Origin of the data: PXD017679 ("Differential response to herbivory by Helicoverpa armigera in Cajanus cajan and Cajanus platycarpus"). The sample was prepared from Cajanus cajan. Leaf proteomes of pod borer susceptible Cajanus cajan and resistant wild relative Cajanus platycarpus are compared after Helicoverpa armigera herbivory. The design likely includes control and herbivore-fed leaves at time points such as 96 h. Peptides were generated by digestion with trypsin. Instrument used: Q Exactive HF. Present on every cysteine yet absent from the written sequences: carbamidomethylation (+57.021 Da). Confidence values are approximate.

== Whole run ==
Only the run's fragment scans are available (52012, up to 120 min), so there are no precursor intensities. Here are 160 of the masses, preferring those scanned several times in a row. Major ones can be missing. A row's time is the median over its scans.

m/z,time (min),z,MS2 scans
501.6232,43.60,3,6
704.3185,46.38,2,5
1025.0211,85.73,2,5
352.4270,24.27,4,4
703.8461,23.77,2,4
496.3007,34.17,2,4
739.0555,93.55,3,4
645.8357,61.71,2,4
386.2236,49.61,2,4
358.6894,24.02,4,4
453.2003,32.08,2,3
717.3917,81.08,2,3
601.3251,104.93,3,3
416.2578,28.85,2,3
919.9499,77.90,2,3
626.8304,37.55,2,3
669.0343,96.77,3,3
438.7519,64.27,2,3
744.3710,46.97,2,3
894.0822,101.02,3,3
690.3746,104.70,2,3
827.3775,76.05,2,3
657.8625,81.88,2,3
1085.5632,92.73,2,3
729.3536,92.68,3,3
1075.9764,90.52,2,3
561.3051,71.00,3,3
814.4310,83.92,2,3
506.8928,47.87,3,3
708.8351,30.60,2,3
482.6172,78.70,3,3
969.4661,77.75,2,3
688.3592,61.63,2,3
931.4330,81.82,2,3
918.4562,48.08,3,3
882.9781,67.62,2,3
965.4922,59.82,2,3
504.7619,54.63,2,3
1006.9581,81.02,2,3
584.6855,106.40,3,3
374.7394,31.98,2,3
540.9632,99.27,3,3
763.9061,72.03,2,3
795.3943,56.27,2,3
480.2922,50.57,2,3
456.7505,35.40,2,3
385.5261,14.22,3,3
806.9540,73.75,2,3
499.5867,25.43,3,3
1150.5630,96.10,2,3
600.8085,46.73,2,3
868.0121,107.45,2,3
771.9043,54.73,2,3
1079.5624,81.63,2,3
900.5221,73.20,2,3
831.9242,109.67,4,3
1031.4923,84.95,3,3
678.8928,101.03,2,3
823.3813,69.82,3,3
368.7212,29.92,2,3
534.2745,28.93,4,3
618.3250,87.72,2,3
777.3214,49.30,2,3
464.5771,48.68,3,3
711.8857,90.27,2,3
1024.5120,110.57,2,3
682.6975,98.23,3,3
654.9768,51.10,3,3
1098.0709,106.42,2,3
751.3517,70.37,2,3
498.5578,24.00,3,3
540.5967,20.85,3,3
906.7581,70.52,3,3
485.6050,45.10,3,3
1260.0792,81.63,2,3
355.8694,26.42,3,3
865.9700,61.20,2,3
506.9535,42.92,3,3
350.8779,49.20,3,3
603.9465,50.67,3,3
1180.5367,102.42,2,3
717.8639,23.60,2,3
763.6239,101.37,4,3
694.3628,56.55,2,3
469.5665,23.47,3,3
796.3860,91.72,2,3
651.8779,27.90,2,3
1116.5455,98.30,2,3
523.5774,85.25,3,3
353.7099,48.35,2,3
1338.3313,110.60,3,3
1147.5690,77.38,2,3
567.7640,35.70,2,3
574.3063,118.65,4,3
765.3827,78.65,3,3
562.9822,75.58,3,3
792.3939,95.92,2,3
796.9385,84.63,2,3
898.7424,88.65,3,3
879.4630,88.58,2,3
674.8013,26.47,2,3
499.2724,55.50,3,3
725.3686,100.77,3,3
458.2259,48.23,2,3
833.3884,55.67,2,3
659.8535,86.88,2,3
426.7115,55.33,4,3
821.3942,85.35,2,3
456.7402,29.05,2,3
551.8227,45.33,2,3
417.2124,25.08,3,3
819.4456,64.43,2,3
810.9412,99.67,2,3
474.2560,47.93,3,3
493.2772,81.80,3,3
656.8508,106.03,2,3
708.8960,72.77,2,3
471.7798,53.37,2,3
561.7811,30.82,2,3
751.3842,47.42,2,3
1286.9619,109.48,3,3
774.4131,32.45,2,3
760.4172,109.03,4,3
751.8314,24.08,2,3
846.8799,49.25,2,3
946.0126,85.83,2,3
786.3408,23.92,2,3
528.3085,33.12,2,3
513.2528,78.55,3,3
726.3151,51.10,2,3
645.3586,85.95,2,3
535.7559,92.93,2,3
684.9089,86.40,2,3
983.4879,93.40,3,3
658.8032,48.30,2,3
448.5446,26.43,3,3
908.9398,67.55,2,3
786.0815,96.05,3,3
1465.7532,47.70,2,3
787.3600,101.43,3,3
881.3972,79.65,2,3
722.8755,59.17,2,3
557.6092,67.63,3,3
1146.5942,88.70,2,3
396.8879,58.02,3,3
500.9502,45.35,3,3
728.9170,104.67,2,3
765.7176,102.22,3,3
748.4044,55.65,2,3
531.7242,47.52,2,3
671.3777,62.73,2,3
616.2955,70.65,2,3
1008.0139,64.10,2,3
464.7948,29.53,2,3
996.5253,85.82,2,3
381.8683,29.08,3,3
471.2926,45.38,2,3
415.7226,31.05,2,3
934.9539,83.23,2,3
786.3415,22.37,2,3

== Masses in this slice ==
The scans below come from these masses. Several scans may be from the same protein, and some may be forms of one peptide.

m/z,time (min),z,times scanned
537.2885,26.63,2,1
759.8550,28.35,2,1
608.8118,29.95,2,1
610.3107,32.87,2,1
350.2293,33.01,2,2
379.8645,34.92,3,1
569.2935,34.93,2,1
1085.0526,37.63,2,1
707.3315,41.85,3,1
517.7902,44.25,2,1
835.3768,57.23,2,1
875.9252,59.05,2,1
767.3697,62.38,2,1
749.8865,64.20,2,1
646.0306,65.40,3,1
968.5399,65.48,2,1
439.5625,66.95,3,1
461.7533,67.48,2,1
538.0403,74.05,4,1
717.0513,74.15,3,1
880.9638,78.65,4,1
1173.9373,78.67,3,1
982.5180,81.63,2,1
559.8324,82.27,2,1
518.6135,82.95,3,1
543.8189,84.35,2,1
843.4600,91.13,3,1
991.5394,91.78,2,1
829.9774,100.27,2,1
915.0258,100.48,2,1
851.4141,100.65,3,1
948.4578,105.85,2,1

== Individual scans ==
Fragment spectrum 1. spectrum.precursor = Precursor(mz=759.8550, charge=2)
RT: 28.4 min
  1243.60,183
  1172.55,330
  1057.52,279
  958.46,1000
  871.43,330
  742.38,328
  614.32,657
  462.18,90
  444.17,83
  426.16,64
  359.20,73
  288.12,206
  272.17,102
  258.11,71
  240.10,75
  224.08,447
Assignments: y9 = 958.46, y6 = 614.32, y11 = 1172.55, y8 = 871.43, y7 = 742.38, y10 = 1057.52, TAD internal = 288.12, y12 = 1243.60, y2 = 272.17, b5 = 462.18, b5-18 = 444.17, y3 = 359.20, b3-18 = 258.11
Putative peptide: SSTADVSEQPSASPR (0.99)
From: Protein TRIGALACTOSYLDIACYLGLYCEROL 4, chloroplastic (KK1_015393, A0A151SYR4)

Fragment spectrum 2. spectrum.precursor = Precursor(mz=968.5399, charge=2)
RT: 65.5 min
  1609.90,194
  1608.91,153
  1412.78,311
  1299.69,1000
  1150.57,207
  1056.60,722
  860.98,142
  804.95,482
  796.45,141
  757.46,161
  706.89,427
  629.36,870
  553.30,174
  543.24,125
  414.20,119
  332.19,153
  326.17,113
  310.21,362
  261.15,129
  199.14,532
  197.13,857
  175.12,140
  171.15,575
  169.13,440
Assignments: y13 = 1299.69, y6 = 629.36, PV internal = 197.13, y10 = 1056.60, a2 = 171.15, b2 = 199.14, y16^2 = 804.95, PV-28 internal = 169.13, y14^2 = 706.89, PVI internal = 310.21, y14 = 1412.78, PVIGAD internal = 553.30, y7 = 757.46, y3 = 332.19, y16 = 1608.91, y2 = 261.15, VEP internal = 326.17
Putative peptide: VVEPVIGADGIEKPSIANK (0.99)
From: Dihydrolipoamide acetyltransferase component of pyruvate dehydrogenase complex (KK1_040363, A0A151R6Y4)

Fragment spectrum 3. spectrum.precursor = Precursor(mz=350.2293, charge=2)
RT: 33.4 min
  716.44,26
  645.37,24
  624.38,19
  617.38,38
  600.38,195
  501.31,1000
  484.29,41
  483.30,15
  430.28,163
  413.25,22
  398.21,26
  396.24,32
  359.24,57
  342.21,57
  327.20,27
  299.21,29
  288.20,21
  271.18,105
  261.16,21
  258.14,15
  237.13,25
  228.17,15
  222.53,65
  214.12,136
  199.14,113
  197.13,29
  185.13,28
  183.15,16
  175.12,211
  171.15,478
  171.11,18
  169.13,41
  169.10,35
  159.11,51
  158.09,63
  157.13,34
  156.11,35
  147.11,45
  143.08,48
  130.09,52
Assignments: y5 = 501.31, a2 = 171.15, y1 = 175.12, y6 = 600.38, y4 = 430.28, AAA internal = 214.12, b2 = 199.14, y2-17 = 271.18, y1-17 = 158.09, y3-17 = 342.21, y3 = 359.24, AA internal = 143.08, y5-17 = 484.29, AL-28 internal = 157.13, AL internal = 185.13, AAAL internal = 327.20, y4-17 = 413.25, y2 = 288.20, VA internal = 171.11
Putative peptide: VVAAALR (0.99)
From: Dihydrolipoamide acetyltransferase component of pyruvate dehydrogenase complex (KK1_040363, A0A151R6Y4)

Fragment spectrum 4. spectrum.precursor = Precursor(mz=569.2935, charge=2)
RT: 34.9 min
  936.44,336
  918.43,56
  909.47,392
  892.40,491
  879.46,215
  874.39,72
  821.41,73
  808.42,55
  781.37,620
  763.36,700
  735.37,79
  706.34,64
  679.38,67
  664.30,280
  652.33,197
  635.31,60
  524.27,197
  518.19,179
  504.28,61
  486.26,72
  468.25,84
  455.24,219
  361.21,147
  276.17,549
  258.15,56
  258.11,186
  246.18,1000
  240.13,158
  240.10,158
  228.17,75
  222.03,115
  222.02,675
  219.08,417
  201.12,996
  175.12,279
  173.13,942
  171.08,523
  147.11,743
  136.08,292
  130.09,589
Assignments: y2 = 246.18, a2 = 201.12, y1 = 147.11, y6-18 = 763.36, y6 = 781.37, y1-17 = 130.09, b7 = 892.40, y7 = 909.47, Y immonium = 136.08, y7^2 = 455.24, y4 = 524.27, y5 = 652.33, EQ internal = 258.11, EQ-18 internal = 240.10, KE-18 internal = 240.13, y3 = 361.21, b4-18 = 468.25, y2-18 = 228.17, b4 = 486.26, b7-18 = 874.39, y5-17 = 635.31, KE internal = 258.15
Putative peptide: DLKEQYDVK (0.99)
From: Dihydrolipoamide acetyltransferase component of pyruvate dehydrogenase complex (KK1_040363, A0A151R6Y4)

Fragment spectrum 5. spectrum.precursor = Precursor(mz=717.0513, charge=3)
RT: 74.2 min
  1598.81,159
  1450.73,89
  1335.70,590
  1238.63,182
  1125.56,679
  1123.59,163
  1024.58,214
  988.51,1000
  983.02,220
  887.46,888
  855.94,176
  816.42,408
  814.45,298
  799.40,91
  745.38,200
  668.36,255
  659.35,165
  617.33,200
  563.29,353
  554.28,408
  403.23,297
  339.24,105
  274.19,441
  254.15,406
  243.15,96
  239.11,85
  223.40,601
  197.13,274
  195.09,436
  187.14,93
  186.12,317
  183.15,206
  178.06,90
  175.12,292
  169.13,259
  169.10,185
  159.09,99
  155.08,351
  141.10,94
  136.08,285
Assignments: y9 = 988.51, y8 = 887.46, y10 = 1125.56, y12 = 1335.70, y2 = 274.19, y10-18^2 = 554.28, y7 = 816.42, GPV internal = 254.15, y10^2 = 563.29, GP internal = 155.08, b2 = 186.12, b8 = 814.45, y3 = 403.23, y1 = 175.12, PV internal = 197.13, PV-28 internal = 169.13, y12^2 = 668.36, b10 = 1024.58, y6 = 745.38, y5 = 617.33, b2-17 = 169.10, y15^2 = 855.94, y12-18^2 = 659.35, b3 = 243.15, y14^2 = 799.40, y13 = 1450.73, HT internal = 239.11
Putative peptide: GKGPVIFDPIHTAAQVDEVR (0.99)
From: Uroporphyrinogen decarboxylase (KK1_020018, A0A151U9D0)

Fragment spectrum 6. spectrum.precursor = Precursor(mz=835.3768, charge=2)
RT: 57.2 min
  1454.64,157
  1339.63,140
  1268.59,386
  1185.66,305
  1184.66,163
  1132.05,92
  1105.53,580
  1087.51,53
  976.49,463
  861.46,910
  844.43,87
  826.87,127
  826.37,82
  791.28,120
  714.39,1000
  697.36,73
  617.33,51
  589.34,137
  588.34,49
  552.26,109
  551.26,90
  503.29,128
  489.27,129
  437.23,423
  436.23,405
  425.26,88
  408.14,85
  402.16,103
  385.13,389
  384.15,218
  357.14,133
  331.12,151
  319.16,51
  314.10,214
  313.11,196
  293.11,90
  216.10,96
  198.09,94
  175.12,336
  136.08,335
Assignments: y6 = 714.39, y7 = 861.46, y9 = 1105.53, y8 = 976.49, b4-17 = 385.13, y10 = 1268.59, y1 = 175.12, Y immonium = 136.08, b4-18 = 384.15, b3-17 = 314.10, b3-18 = 313.11, y12 = 1454.64, b3 = 331.12, y11 = 1339.63, y4 = 503.29, p-17^2 = 826.87, b7-18 = 791.28, b4 = 402.16, b2 = 216.10, b2-18 = 198.09, YE internal = 293.11, y7-17 = 844.43, YED internal = 408.14, p-18^2 = 826.37, y6-17 = 697.36, y9-18 = 1087.51, y5 = 617.33
Putative peptide: QSDAYEDFPNSQIR (0.99)
From: Dihydrolipoamide acetyltransferase component of pyruvate dehydrogenase complex (KK1_040363, A0A151R6Y4)

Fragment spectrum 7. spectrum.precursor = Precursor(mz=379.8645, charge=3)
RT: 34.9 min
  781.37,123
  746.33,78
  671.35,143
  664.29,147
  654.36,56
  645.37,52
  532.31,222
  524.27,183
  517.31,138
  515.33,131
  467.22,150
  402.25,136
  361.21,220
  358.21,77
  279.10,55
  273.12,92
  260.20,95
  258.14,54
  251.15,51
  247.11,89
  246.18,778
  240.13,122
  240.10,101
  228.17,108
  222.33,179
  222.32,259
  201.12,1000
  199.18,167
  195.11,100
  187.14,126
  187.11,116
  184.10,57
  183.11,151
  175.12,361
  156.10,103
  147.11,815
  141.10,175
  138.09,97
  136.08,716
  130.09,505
Same neutral mass as scan 4, in a different charge state and at about the same time. The peaks in common include that scan's y1, y2, y3, y4 and y6.
Assignments: a2 = 201.12, y1 = 147.11, y2 = 246.18, Y immonium = 136.08, y1-17 = 130.09, y3 = 361.21, y4 = 524.27, y6 = 781.37, KE-18 internal = 240.13, y2-18 = 228.17, YD internal = 279.10, KE internal = 258.14
Putative peptide: DLKEQYDVK (0.99)
From: Dihydrolipoamide acetyltransferase component of pyruvate dehydrogenase complex (KK1_040363, A0A151R6Y4)

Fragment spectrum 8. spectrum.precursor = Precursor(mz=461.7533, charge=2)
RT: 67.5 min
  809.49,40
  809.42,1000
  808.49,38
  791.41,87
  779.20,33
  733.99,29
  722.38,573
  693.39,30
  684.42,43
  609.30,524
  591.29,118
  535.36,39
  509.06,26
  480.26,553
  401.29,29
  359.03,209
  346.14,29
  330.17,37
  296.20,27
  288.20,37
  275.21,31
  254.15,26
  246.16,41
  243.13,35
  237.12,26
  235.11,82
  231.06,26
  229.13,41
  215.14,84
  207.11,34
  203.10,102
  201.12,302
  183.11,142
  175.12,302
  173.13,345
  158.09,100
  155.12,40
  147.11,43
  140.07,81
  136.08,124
Assignments: y7 = 809.42, y6 = 722.38, y4 = 480.26, y5 = 609.30, a2 = 173.13, b2 = 201.12, y1 = 175.12, b2-18 = 183.11, y5-18 = 591.29, y1-17 = 158.09, y7-18 = 791.41, LE-28 internal = 215.14, SF internal = 235.11, y2 = 246.16, y2-17 = 229.13, SLE internal = 330.17, LE internal = 243.13, SF-28 internal = 207.11, b3-18 = 296.20
Putative peptide: ISLESFAR (0.99)
From: Protein TRIGALACTOSYLDIACYLGLYCEROL 4, chloroplastic (KK1_015393, A0A151SYR4)

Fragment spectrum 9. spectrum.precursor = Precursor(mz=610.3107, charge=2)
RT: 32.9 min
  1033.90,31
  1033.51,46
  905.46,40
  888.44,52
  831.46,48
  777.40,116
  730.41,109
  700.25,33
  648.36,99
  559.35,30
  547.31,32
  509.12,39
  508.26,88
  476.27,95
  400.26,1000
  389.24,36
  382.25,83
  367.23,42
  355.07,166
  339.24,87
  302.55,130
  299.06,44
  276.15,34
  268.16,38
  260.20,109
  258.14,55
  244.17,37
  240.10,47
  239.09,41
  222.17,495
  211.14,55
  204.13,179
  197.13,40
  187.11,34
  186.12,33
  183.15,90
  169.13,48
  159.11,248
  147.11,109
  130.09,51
Assignments: a2 = 159.11, y7 = 777.40, y1 = 147.11, y2 = 260.20, y6 = 648.36, y4 = 476.27, y9-18^2 = 508.26, y8-17 = 888.44, y1-17 = 130.09, y9 = 1033.51, y8 = 905.46, y3 = 389.24, b2 = 187.11, y5 = 547.31
Putative peptide: SVQQETASEIK (0.99)
From: KH domain-containing protein At4g18375 family (KK1_009340, A0A151TST0)

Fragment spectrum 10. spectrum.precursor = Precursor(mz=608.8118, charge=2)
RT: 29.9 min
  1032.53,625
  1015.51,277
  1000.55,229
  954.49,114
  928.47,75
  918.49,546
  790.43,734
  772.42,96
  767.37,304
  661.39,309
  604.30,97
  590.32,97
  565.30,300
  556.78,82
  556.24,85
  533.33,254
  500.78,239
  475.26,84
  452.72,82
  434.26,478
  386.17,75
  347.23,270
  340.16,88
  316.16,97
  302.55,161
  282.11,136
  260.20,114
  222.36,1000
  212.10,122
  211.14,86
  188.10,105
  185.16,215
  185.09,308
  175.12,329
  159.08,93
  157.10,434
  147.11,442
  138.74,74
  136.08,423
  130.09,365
Assignments: y7 = 790.43, y9 = 1032.53, y8 = 918.49, y4 = 434.26, y1 = 147.11, a2 = 157.10, y1-17 = 130.09, y6 = 661.39, b2 = 185.09, y10^2 = 565.30, y9-17 = 1015.51, y3 = 347.23, y5 = 533.33, b3-17 = 282.11, PN internal = 212.10, y2 = 260.20, y7-18 = 772.42, PNQ internal = 340.16, b5 = 556.24, y10-17^2 = 556.78, QEQ internal = 386.17
Putative peptide: SPNQEQVSSIK (0.99)
From: C2 domain-containing protein (KK1_014952, A0A151SXJ6)

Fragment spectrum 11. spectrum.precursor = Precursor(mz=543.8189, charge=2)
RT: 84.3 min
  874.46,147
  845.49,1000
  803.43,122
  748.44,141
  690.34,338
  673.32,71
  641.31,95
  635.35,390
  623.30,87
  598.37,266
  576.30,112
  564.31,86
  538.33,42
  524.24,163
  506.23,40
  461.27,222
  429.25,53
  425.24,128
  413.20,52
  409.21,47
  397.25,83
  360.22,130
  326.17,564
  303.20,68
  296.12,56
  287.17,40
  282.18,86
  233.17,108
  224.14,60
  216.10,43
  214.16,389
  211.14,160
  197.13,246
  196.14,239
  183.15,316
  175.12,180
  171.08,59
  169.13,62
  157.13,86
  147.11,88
Assignments: y7 = 845.49, y5 = 635.35, a2 = 214.16, y1 = 175.12, y6 = 748.44, y4 = 564.31, PIA internal = 282.18, b2-18 = 224.14, PIAF internal = 429.25
Putative peptide: QIPIAFLER (0.99)
From: Vesicle-associated membrane protein 726 family (KK1_037501, A0A151RF90)

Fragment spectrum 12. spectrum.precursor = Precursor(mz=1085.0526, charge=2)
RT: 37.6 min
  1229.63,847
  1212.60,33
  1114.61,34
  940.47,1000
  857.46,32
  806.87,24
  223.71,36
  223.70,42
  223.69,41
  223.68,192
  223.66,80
Assignments: none
Putative peptide: no peptide assigned

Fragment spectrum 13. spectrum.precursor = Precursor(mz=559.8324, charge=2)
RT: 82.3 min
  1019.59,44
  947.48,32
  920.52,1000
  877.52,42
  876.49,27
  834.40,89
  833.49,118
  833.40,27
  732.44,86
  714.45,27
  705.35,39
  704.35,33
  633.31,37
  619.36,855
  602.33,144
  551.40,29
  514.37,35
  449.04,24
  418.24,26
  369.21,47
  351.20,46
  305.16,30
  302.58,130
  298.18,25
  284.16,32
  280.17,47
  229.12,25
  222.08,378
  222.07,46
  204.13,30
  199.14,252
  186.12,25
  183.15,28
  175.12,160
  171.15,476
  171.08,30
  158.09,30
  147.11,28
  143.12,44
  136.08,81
Assignments: y8 = 920.52, y5 = 619.36, a2 = 171.15, b2 = 199.14, y1 = 175.12, y5-17 = 602.33, y7 = 833.49, y6 = 732.44, IPS-18 internal = 280.17, b4-18 = 369.21, y9 = 1019.59, y1-17 = 158.09, y2-17 = 305.16, y3-17 = 418.24, IPS internal = 298.18
Putative peptide: VVSTIPSLFR (0.99)
From: Uncharacterized protein (KK1_010280, A0A151TVF8)

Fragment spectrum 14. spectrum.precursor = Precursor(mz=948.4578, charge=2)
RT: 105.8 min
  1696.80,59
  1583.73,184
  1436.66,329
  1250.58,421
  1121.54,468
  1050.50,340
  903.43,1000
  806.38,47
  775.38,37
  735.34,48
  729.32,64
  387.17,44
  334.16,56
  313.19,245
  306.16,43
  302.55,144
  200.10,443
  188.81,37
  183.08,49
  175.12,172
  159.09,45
Assignments: y9 = 903.43, y11 = 1121.54, b2 = 200.10, y12 = 1250.58, y10 = 1050.50, y13 = 1436.66, b3 = 313.19, y14 = 1583.73, y1 = 175.12, y15 = 1696.80, FW internal = 334.16, b2-17 = 183.08, y7 = 735.34, y8 = 806.38, W immonium = 159.09, WEA internal = 387.17, FW-28 internal = 306.16, b6 = 775.38
Putative peptide: AQLFWEAFPAGSGPFDR (0.99)
From: Uncharacterized protein (KK1_010280, A0A151TVF8)

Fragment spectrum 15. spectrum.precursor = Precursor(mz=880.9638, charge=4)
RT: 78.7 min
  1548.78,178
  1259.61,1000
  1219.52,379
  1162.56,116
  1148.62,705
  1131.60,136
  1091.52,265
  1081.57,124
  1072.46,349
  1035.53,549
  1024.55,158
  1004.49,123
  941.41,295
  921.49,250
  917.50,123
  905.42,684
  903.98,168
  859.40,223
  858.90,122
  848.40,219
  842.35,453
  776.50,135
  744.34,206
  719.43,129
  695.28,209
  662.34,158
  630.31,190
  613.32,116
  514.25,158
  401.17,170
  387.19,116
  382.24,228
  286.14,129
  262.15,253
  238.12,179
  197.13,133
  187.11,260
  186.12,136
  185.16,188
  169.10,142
Assignments: y13 = 1259.61, y9 = 905.42, y11 = 1091.52, a2 = 187.11, PVGK internal = 382.24, y8 = 848.40, y13^2 = 630.31, b17^2 = 903.98, y6 = 662.34, b19^2 = 1024.55, GVE internal = 286.14, b20^2 = 1081.57, y10 = 1004.49, y12 = 1162.56, y3-18 = 387.19
Putative peptide: DVPVGKPIAITVEDEKDIQNVPASVGGETGVEEK picked at isotope +1 (0.90)
From: Dihydrolipoamide acetyltransferase component of pyruvate dehydrogenase complex (KK1_040363, A0A151R6Y4)

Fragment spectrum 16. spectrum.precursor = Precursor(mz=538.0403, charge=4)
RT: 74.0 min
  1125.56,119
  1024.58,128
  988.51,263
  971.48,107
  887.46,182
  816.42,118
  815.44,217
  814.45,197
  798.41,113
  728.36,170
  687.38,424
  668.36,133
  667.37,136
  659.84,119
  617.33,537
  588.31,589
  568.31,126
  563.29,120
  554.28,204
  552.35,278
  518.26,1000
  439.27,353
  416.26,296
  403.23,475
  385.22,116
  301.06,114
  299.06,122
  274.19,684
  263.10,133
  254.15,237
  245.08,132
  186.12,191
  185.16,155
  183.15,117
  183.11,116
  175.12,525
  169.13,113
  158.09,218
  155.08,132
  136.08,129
Same neutral mass as scan 5, at another charge and at about the same time. The peaks in common include that scan's y3, y5, y7, y8, y9, y10, y10^2 and y12^2.
Assignments: y4 = 518.26, y2 = 274.19, y5 = 617.33, y1 = 175.12, y3 = 403.23, b5 = 439.27, b6 = 552.35, y9 = 988.51, GPV internal = 254.15, y1-17 = 158.09, y10-18^2 = 554.28, b8 = 814.45, b2 = 186.12, y8 = 887.46, y6-17 = 728.36, b13^2 = 667.37, FD internal = 263.10, y12^2 = 668.36, GP internal = 155.08, DE internal = 245.08, b10 = 1024.58, y10^2 = 563.29, y12-17^2 = 659.84, y10 = 1125.56, y7 = 816.42, y3-18 = 385.22, y7-18 = 798.41, y9-17 = 971.48
Putative peptide: GKGPVIFDPIHTAAQVDEVR (0.99)
From: Uroporphyrinogen decarboxylase (KK1_020018, A0A151U9D0)

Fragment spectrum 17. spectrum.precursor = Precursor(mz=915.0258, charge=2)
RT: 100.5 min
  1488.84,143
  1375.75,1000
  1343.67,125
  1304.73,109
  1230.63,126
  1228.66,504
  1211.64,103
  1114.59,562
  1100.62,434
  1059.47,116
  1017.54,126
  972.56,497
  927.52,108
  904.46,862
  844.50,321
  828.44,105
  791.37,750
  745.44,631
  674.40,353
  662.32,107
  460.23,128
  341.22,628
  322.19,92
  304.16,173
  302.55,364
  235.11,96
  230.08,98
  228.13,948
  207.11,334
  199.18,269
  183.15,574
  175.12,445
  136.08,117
Assignments: y12 = 1375.75, b2 = 228.13, y7 = 745.44, b3 = 341.22, y9 = 972.56, y1 = 175.12, y10 = 1100.62, y6 = 674.40, y8 = 844.50, y13 = 1488.84, y2 = 322.19
Putative peptide: LNLIFQQQVAGPVVFR (0.99)
From: Protein TRIGALACTOSYLDIACYLGLYCEROL 4, chloroplastic (KK1_015393, A0A151SYR4)

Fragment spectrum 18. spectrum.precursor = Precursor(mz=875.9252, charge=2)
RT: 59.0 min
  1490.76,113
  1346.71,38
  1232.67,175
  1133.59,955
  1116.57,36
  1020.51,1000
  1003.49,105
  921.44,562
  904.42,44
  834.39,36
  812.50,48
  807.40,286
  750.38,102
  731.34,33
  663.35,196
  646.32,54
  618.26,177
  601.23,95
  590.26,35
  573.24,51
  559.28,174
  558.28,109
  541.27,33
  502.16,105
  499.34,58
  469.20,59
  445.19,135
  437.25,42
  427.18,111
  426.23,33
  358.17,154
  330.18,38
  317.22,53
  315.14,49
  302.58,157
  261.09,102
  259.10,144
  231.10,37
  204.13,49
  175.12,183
Assignments: y9 = 1020.51, y10 = 1133.59, y8 = 921.44, y7 = 807.40, y5 = 663.35, y1 = 175.12, b6 = 618.26, y11 = 1232.67, SGNV internal = 358.17, SGN internal = 259.10, y14 = 1490.76, y9-17 = 1003.49, b5-17 = 502.16, y6 = 750.38, b2 = 261.09, b6-17 = 601.23, y5-17 = 646.32, y8-17 = 904.42, y3 = 437.25, y12 = 1346.71, y10-17 = 1116.57, a6 = 590.26, b7 = 731.34
Putative peptide: MESGNVIVNGSPEYVR (0.99)
From: Auxin-induced protein PCNT115 family (KK1_011079, A0A151TXP2)

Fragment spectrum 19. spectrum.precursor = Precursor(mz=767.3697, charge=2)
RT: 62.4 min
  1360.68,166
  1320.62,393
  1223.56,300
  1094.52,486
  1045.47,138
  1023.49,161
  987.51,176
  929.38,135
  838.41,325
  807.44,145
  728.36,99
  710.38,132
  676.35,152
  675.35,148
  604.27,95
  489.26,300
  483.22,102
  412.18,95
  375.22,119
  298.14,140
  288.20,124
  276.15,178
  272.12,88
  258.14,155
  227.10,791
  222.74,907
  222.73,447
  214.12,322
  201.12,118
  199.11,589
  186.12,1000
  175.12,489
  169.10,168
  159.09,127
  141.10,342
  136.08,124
Assignments: a2 = 186.12, PE internal = 227.10, PE-28 internal = 199.11, y9 = 1094.52, y11 = 1320.62, y6 = 838.41, b2 = 214.12, y10 = 1223.56, y4 = 489.26, y2 = 276.15, y8 = 1023.49, y2-18 = 258.14, y5 = 675.35, PEA internal = 298.14, b9 = 1045.47, W immonium = 159.09, Y immonium = 136.08, y3 = 375.22, PEANA internal = 483.22, PEAN internal = 412.18
Putative peptide: NVPEANAYWNVEK (0.99)
From: Dihydrolipoamide acetyltransferase component of pyruvate dehydrogenase complex (KK1_040363, A0A151R6Y4)

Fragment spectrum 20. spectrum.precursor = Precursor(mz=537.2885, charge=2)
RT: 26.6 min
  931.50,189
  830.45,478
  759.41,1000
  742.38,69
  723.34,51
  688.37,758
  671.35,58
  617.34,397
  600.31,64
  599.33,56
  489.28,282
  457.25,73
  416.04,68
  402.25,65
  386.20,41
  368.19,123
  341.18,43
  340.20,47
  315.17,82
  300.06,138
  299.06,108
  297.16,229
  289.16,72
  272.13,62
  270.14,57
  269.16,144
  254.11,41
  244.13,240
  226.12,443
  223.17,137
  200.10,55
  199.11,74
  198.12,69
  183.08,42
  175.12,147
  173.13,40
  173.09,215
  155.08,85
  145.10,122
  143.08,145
Assignments: y7 = 759.41, y6 = 688.37, y8 = 830.45, b3-18 = 226.12, y5 = 617.34, y4 = 489.28, b3 = 244.13, b4-18 = 297.16, AT internal = 173.09, y9 = 931.50, y1 = 175.12, b2 = 143.08, b5-18 = 368.19, AT-28 internal = 145.10, AT-18 internal = 155.08, b4 = 315.17, b6 = 457.25, y2 = 289.16, y7-17 = 742.38, y3 = 402.25, y5-17 = 600.31, y2-17 = 272.13, y6-17 = 671.35, y5-18 = 599.33, AQ internal = 200.10, b5 = 386.20
Putative peptide: AATAAAQSLNR (0.99)
From: Vesicle-associated membrane protein 726 family (KK1_037501, A0A151RF90)

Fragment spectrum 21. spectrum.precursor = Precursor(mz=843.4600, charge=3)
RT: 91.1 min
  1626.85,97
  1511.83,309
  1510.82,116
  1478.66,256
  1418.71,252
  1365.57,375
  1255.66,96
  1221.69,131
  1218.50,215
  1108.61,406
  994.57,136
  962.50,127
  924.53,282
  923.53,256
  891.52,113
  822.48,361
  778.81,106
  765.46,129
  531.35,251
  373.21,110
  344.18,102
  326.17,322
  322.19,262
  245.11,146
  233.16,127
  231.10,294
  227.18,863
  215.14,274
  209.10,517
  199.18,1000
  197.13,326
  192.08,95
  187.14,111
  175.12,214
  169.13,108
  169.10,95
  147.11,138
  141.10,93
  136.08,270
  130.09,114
Assignments: a2 = 199.18, b2 = 227.18, y11 = 1108.61, y8 = 822.48, IT-18 internal = 197.13, ITE-18 internal = 326.17, TE internal = 231.10, y9 M+1 = 924.53, IT internal = 215.14, Y immonium = 136.08, y9 = 923.53, y5 = 531.35, y1 = 147.11, y10 = 994.57, y12 = 1221.69, y7 = 765.46, y15 = 1510.82, y1-17 = 130.09, y3^2 = 187.14, ITE internal = 344.18
Putative peptide: LLITEYGLDTSTLNATGPHGTLLK (0.90)
From: Dihydrolipoamide acetyltransferase component of pyruvate dehydrogenase complex (KK1_040363, A0A151R6Y4)

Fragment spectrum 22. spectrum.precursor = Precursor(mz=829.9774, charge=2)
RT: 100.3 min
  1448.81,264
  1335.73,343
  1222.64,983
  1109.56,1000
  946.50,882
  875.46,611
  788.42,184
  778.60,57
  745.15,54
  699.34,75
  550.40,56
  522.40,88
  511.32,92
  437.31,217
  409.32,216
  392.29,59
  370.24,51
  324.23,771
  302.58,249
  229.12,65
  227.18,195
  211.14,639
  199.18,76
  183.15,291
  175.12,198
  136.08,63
Assignments: y11 = 1109.56, y12 = 1222.64, y10 = 946.50, b3 = 324.23, b2 = 211.14, y9 = 875.46, y13 = 1335.73, a2 = 183.15, y14 = 1448.81, b4 = 437.31, a4 = 409.32, y1 = 175.12, LI internal = 227.18, y8 = 788.42, a5 = 522.40, LI-28 internal = 199.18, Y immonium = 136.08, b5 = 550.40
Putative peptide: LPLILYASGSGGLLER (0.99)
From: Uroporphyrinogen decarboxylase (KK1_020018, A0A151U9D0)

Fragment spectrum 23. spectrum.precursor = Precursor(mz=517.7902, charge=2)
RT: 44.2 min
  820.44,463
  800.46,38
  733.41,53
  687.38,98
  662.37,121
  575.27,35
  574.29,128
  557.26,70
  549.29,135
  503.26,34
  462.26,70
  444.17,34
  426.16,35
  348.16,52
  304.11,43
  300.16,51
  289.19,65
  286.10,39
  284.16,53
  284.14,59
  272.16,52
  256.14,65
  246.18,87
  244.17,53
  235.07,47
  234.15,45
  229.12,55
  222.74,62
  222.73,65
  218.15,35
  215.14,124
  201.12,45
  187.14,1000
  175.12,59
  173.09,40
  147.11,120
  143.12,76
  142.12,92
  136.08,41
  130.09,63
Assignments: a2 = 187.14, y8 = 820.44, y5 = 549.29, b2 = 215.14, y6 = 662.37, y1 = 147.11, y2 = 246.18, y4 = 462.26, y1-17 = 130.09, EV internal = 229.12, y7 = 733.41, b3-18 = 284.16, ISA internal = 272.16, IS internal = 201.12, SSE internal = 304.11, SSE-18 internal = 286.10
Putative peptide: TISAISSEVK (0.99)
From: Dihydrolipoamide acetyltransferase component of pyruvate dehydrogenase complex (KK1_040363, A0A151R6Y4)
Looks chimeric with: M[Oxidation]SLLAEAQR, 2+, precursor 517.77. Ions: y1 = 175.12, b2 = 235.07, b3 = 348.16, y4 = 503.26, y5 = 574.29, y6 = 687.38, y7 = 800.46

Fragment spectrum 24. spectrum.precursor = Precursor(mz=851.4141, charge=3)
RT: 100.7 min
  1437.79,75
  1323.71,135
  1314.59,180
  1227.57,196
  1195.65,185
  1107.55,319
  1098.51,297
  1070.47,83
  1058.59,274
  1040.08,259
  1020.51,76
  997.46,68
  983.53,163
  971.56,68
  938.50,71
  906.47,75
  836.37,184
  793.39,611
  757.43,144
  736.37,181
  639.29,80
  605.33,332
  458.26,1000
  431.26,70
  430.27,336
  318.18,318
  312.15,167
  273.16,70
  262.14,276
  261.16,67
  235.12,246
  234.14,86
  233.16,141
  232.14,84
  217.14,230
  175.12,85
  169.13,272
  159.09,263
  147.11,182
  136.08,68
Assignments: y4 = 458.26, y7 = 793.39, y5 = 605.33, y10 = 1107.55, b10 = 1098.51, y2 = 262.14, PH internal = 235.12, a2 = 217.14, b11-18 = 1227.57, y1 = 147.11, y6 = 736.37, b12-18 = 1314.59, PVD internal = 312.15, PHEFQ internal = 639.29, y9 = 1020.51, y8 = 906.47, b9 = 997.46
Putative peptide: LMPHEFQGGTFSISNLGMFPVDK (0.99)
From: Dihydrolipoamide acetyltransferase component of pyruvate dehydrogenase complex (KK1_040363, A0A151R6Y4)

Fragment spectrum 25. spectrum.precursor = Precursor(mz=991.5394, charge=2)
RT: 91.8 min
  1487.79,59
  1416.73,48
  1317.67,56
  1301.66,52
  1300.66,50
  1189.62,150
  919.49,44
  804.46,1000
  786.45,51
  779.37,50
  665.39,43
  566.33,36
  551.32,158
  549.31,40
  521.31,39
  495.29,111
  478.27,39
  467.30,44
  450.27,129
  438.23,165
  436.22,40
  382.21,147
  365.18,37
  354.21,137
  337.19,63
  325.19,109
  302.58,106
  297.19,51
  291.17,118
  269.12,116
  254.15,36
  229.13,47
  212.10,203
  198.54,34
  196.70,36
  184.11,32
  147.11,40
Assignments: y8 = 804.46, PN internal = 212.10, y4 = 438.23, y5 = 551.32, y12 = 1189.62, b4 = 382.21, a4 = 354.21, y3 = 291.17, GPN internal = 269.12, b5 = 495.29, PNI internal = 325.19, y15 = 1487.79, y13 = 1317.67, y13-17 M+1 = 1301.66, y8-18 = 786.45, y13-17 = 1300.66, y9 = 919.49, a5 = 467.30, b7 = 665.39, y1 = 147.11, b6-17 = 549.31, b5-17 = 478.27, b4-17 = 365.18, b6 = 566.33, PGV internal = 254.15, PN-28 internal = 184.11
Putative peptide: LGPNIAVQGNVDPGVLFGSK (0.99)
From: Uroporphyrinogen decarboxylase (KK1_020018, A0A151U9D0)

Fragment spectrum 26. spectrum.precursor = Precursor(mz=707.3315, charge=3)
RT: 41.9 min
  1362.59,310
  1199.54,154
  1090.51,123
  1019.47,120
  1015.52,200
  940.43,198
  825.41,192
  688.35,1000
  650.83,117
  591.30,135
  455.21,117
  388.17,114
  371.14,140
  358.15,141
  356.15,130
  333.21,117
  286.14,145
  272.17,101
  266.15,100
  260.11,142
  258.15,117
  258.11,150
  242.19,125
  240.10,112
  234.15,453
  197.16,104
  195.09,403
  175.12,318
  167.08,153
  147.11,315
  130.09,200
Assignments: y6 = 688.35, y2 = 234.15, y1 = 147.11, y11 = 1362.59, y1-17 = 130.09, y8 = 940.43, y7 = 825.41, y10 = 1199.54, EQ internal = 258.11, QM internal = 260.11, y5 = 591.30, PEE internal = 356.15, b2 = 242.19, y3 = 333.21, PEEV internal = 455.21, KE internal = 258.15, QMQ internal = 388.17, EQ-18 internal = 240.10
Putative peptide: LKEQMQYCVDHPEEVSK (0.99)
From: Vesicle-associated membrane protein 726 family (KK1_037501, A0A151RF90)

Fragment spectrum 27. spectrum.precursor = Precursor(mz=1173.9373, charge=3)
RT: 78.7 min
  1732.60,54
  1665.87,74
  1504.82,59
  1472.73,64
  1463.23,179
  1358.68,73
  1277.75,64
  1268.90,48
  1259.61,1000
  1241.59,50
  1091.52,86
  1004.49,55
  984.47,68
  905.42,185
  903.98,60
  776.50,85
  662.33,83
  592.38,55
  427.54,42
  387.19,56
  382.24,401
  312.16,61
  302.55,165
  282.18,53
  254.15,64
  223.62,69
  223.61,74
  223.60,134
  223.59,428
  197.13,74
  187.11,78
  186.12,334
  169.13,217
Assignments: y13 = 1259.61, PVGK internal = 382.24, GK internal = 186.12, VP-28 internal = 169.13, y9 = 905.42, y11 = 1091.52, y6 = 662.33, a2 = 187.11, VP internal = 197.13, y14 = 1358.68, y15 = 1472.73, PVG internal = 254.15, b3 = 312.16, b17^2 = 903.98, y3-18 = 387.19, PVGKPI internal = 592.38, y10 = 1004.49, PIA internal = 282.18, y13-18 = 1241.59
Putative peptide: DVPVGKPIAITVEDEKDIQNVPASVGGETGVEEK (0.90)
From: Dihydrolipoamide acetyltransferase component of pyruvate dehydrogenase complex (KK1_040363, A0A151R6Y4)

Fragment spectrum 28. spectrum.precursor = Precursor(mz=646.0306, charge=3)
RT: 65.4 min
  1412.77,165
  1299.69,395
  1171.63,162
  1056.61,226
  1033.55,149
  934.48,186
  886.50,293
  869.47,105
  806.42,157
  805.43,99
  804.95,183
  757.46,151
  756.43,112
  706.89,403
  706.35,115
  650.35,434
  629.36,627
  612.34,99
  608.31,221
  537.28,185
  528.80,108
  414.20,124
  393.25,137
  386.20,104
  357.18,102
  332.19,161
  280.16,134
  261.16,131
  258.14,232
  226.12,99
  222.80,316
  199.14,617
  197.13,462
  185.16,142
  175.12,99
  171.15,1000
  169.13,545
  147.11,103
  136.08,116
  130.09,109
The same neutral mass as scan 2, at another charge and at about the same time. Recurring here: scan 2's y3, y6, y7, y10, y13, y14, y14^2 and y16^2.
Assignments: a2 = 171.15, y6 = 629.36, b2 = 199.14, PV-28 internal = 169.13, PV internal = 197.13, y13^2 = 650.35, y14^2 = 706.89, y13 = 1299.69, y8 = 886.50, y5-17^2 = 258.14, y10 = 1056.61, y16^2 = 804.95, y14 = 1412.77, y11 = 1171.63, y3 = 332.19, y7 = 757.46, y2 = 261.16, y15^2 = 756.43, y1-17 = 130.09, y10^2 = 528.80, y17^2 = 869.47, SIAN internal = 386.20, y1 = 147.11, IGAD internal = 357.18, y6-17 = 612.34
Putative peptide: VVEPVIGADGIEKPSIANK (0.99)
From: Dihydrolipoamide acetyltransferase component of pyruvate dehydrogenase complex (KK1_040363, A0A151R6Y4)

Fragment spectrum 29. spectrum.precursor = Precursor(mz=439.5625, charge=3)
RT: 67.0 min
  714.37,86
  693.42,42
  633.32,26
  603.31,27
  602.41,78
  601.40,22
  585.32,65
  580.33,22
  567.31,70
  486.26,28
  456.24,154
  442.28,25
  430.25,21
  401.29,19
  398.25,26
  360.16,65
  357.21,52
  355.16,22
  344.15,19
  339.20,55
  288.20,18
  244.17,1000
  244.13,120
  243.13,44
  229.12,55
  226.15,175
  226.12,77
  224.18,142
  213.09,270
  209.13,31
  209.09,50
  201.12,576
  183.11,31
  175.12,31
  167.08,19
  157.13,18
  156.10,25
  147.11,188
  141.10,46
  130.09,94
Assignments: y2 = 244.17, a2 = 201.12, PD internal = 213.09, y1 = 147.11, y2-18 = 226.15, y4 = 456.24, DK internal = 244.13, y1-17 = 130.09, b6 = 714.37, b5-18 = 567.31, FPD internal = 360.16, b5 = 585.32, b2 = 229.12, LDK internal = 357.21, IE internal = 243.13, DKIE internal = 486.26, y5 = 603.31, b3 = 344.15
Putative peptide: DLDKIEFPDPK (0.99)
From: C2 domain-containing protein (KK1_014952, A0A151SXJ6)

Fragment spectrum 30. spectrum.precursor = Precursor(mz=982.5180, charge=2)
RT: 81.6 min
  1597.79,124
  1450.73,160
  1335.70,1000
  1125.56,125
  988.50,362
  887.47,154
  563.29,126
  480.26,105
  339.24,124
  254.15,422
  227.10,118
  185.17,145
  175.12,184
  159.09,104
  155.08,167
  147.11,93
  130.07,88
Compared with scan 5, this peptide measures about 185.11 Da lighter. Recurring here: scan 5's y1, y8, y9, y10, y10^2, y12 and y13.
Assignments: y12 = 1335.70, b3 = 254.15, y9 = 988.50, y1 = 175.12, b2 = 155.08, y13 = 1450.73, y8 = 887.47, y10^2 = 563.29, y10 = 1125.56, y14 = 1597.79
Putative peptide: GPVIFDPIHTAAQVDEVR (0.99)
From: Uroporphyrinogen decarboxylase (KK1_020018, A0A151U9D0)

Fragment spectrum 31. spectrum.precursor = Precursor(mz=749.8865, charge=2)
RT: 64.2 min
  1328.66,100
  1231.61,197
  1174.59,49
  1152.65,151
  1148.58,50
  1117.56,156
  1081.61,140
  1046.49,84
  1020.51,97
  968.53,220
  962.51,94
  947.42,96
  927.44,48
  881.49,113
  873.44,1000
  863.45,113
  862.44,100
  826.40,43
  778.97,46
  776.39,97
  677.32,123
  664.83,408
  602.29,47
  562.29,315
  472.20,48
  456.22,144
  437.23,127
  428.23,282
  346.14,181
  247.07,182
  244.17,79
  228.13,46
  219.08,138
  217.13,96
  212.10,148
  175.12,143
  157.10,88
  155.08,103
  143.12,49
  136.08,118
Assignments: y9 = 873.44, y14^2 = 664.83, y6 = 562.29, y13 = 1231.61, y11 = 1117.56, PGG internal = 212.10, PGGPF internal = 456.22, y1 = 175.12, y9^2 = 437.23, y7 = 677.32, PG internal = 155.08, y14 = 1328.66, y10 = 1020.51, y8 = 776.39, VG internal = 157.10, y12 = 1174.59, a2 = 143.12
Putative peptide: AVPGGPFPVDGSVGSR (0.99)
From: Protein TRIGALACTOSYLDIACYLGLYCEROL 4, chloroplastic (KK1_015393, A0A151SYR4)

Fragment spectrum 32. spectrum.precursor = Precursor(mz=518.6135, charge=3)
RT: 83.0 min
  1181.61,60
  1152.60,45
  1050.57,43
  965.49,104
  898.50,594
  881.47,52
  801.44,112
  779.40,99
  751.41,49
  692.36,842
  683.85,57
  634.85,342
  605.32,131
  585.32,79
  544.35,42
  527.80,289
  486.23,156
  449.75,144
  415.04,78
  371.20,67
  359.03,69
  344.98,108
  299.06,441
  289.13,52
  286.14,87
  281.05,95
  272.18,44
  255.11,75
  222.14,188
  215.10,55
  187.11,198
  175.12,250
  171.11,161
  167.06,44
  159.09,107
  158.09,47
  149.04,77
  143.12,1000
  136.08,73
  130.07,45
Assignments: a2 = 143.12, y11^2 = 692.36, y7 = 898.50, y10^2 = 634.85, y8^2 = 527.80, y1 = 175.12, DV-28 internal = 187.11, b2 = 171.11, DVDR internal = 486.23, y7^2 = 449.75, y4 = 605.32, y6 = 801.44, W immonium = 159.09, b3 = 286.14, y9^2 = 585.32, VDR internal = 371.20, y11-17^2 = 683.85, DV internal = 215.10, y7-17 = 881.47, y2-17 = 289.13, y1-17 = 158.09, y9-17 = 1152.60
Putative peptide: GIDVDRPPVWLMR (0.99)
From: Uroporphyrinogen decarboxylase (KK1_020018, A0A151U9D0)

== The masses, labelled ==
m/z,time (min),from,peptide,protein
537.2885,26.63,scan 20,AATAAAQSLNR,Vesicle-associated membrane protein 726 family (A0A151RF90)
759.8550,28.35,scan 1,SSTADVSEQPSASPR,"Protein TRIGALACTOSYLDIACYLGLYCEROL 4, chloroplastic (A0A151SYR4)"
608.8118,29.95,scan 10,SPNQEQVSSIK,C2 domain-containing protein (A0A151SXJ6)
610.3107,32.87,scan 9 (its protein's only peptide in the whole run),SVQQETASEIK,KH domain-containing protein At4g18375 family (A0A151TST0) (rests on one peptide)
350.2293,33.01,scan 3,VVAAALR,Dihydrolipoamide acetyltransferase component of pyruvate dehydrogenase complex (A0A151R6Y4)
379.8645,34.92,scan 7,DLKEQYDVK,Dihydrolipoamide acetyltransferase component of pyruvate dehydrogenase complex (A0A151R6Y4)
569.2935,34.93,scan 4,DLKEQYDVK,Dihydrolipoamide acetyltransferase component of pyruvate dehydrogenase complex (A0A151R6Y4)
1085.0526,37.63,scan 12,not assigned,-
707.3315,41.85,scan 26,LKEQMQYCVDHPEEVSK,Vesicle-associated membrane protein 726 family (A0A151RF90)
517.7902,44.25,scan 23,TISAISSEVK,Dihydrolipoamide acetyltransferase component of pyruvate dehydrogenase complex (A0A151R6Y4)
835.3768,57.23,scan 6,QSDAYEDFPNSQIR,Dihydrolipoamide acetyltransferase component of pyruvate dehydrogenase complex (A0A151R6Y4)
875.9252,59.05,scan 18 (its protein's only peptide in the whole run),MESGNVIVNGSPEYVR,Auxin-induced protein PCNT115 family (A0A151TXP2) (rests on one peptide)
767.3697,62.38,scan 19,NVPEANAYWNVEK,Dihydrolipoamide acetyltransferase component of pyruvate dehydrogenase complex (A0A151R6Y4)
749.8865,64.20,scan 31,AVPGGPFPVDGSVGSR,"Protein TRIGALACTOSYLDIACYLGLYCEROL 4, chloroplastic (A0A151SYR4)"
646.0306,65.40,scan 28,VVEPVIGADGIEKPSIANK,Dihydrolipoamide acetyltransferase component of pyruvate dehydrogenase complex (A0A151R6Y4)
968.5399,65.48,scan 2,VVEPVIGADGIEKPSIANK,Dihydrolipoamide acetyltransferase component of pyruvate dehydrogenase complex (A0A151R6Y4)
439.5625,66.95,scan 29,DLDKIEFPDPK,C2 domain-containing protein (A0A151SXJ6)
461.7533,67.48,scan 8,ISLESFAR,"Protein TRIGALACTOSYLDIACYLGLYCEROL 4, chloroplastic (A0A151SYR4)"
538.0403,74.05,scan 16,GKGPVIFDPIHTAAQVDEVR,Uroporphyrinogen decarboxylase (A0A151U9D0)
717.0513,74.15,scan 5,GKGPVIFDPIHTAAQVDEVR,Uroporphyrinogen decarboxylase (A0A151U9D0)
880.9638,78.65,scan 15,DVPVGKPIAITVEDEKDIQNVPASVGGETGVEEK picked at isotope +1,Dihydrolipoamide acetyltransferase component of pyruvate dehydrogenase complex (A0A151R6Y4)
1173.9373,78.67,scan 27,DVPVGKPIAITVEDEKDIQNVPASVGGETGVEEK,Dihydrolipoamide acetyltransferase component of pyruvate dehydrogenase complex (A0A151R6Y4)
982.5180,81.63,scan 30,GPVIFDPIHTAAQVDEVR,Uroporphyrinogen decarboxylase (A0A151U9D0)
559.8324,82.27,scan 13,VVSTIPSLFR,Uncharacterized protein (A0A151TVF8)
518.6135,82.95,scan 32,GIDVDRPPVWLMR,Uroporphyrinogen decarboxylase (A0A151U9D0)
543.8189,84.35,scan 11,QIPIAFLER,Vesicle-associated membrane protein 726 family (A0A151RF90)
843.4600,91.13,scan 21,LLITEYGLDTSTLNATGPHGTLLK,Dihydrolipoamide acetyltransferase component of pyruvate dehydrogenase complex (A0A151R6Y4)
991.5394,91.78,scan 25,LGPNIAVQGNVDPGVLFGSK,Uroporphyrinogen decarboxylase (A0A151U9D0)
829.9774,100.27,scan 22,LPLILYASGSGGLLER,Uroporphyrinogen decarboxylase (A0A151U9D0)
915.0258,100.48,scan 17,LNLIFQQQVAGPVVFR,"Protein TRIGALACTOSYLDIACYLGLYCEROL 4, chloroplastic (A0A151SYR4)"
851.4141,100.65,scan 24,LMPHEFQGGTFSISNLGMFPVDK,Dihydrolipoamide acetyltransferase component of pyruvate dehydrogenase complex (A0A151R6Y4)
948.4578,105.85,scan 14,AQLFWEAFPAGSGPFDR,Uncharacterized protein (A0A151TVF8)

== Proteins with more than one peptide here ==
- Scans 1, 8, 17 and 31: 4 peptides of Protein TRIGALACTOSYLDIACYLGLYCEROL 4, chloroplastic (KK1_015393, A0A151SYR4). These scans cover residues 29-44, 374-404 and 409-416 of its 461 residues.
- Scans 2, 3, 4, 6, 7, 15, 19, 21, 23, 24, 27 and 28: 9 peptides of Dihydrolipoamide acetyltransferase component of pyruvate dehydrogenase complex (KK1_040363, A0A151R6Y4). These scans cover residues 13-46, 198-221, 265-278, 312-320, 330-349, 382-391, 402-424 and 445-463 of its 500 residues.
- Scans 5, 16, 22, 25, 30 and 32: 5 peptides of Uroporphyrinogen decarboxylase (KK1_020018, A0A151U9D0). These scans cover residues 52-64, 137-156, 284-299 and 323-342 of its 390 residues.
- Scans 10 and 29: 2 peptides of C2 domain-containing protein (KK1_014952, A0A151SXJ6). These scans cover residues 211-221 and 269-279 of its 379 residues.
- Scans 11, 20 and 26: 3 peptides of Vesicle-associated membrane protein 726 family (KK1_037501, A0A151RF90). These scans cover residues 76-84, 98-108 and 114-130 of its 221 residues.
- Scans 13 and 14: 2 peptides of Uncharacterized protein (KK1_010280, A0A151TVF8). These scans cover residues 90-99 and 310-326 of its 597 residues.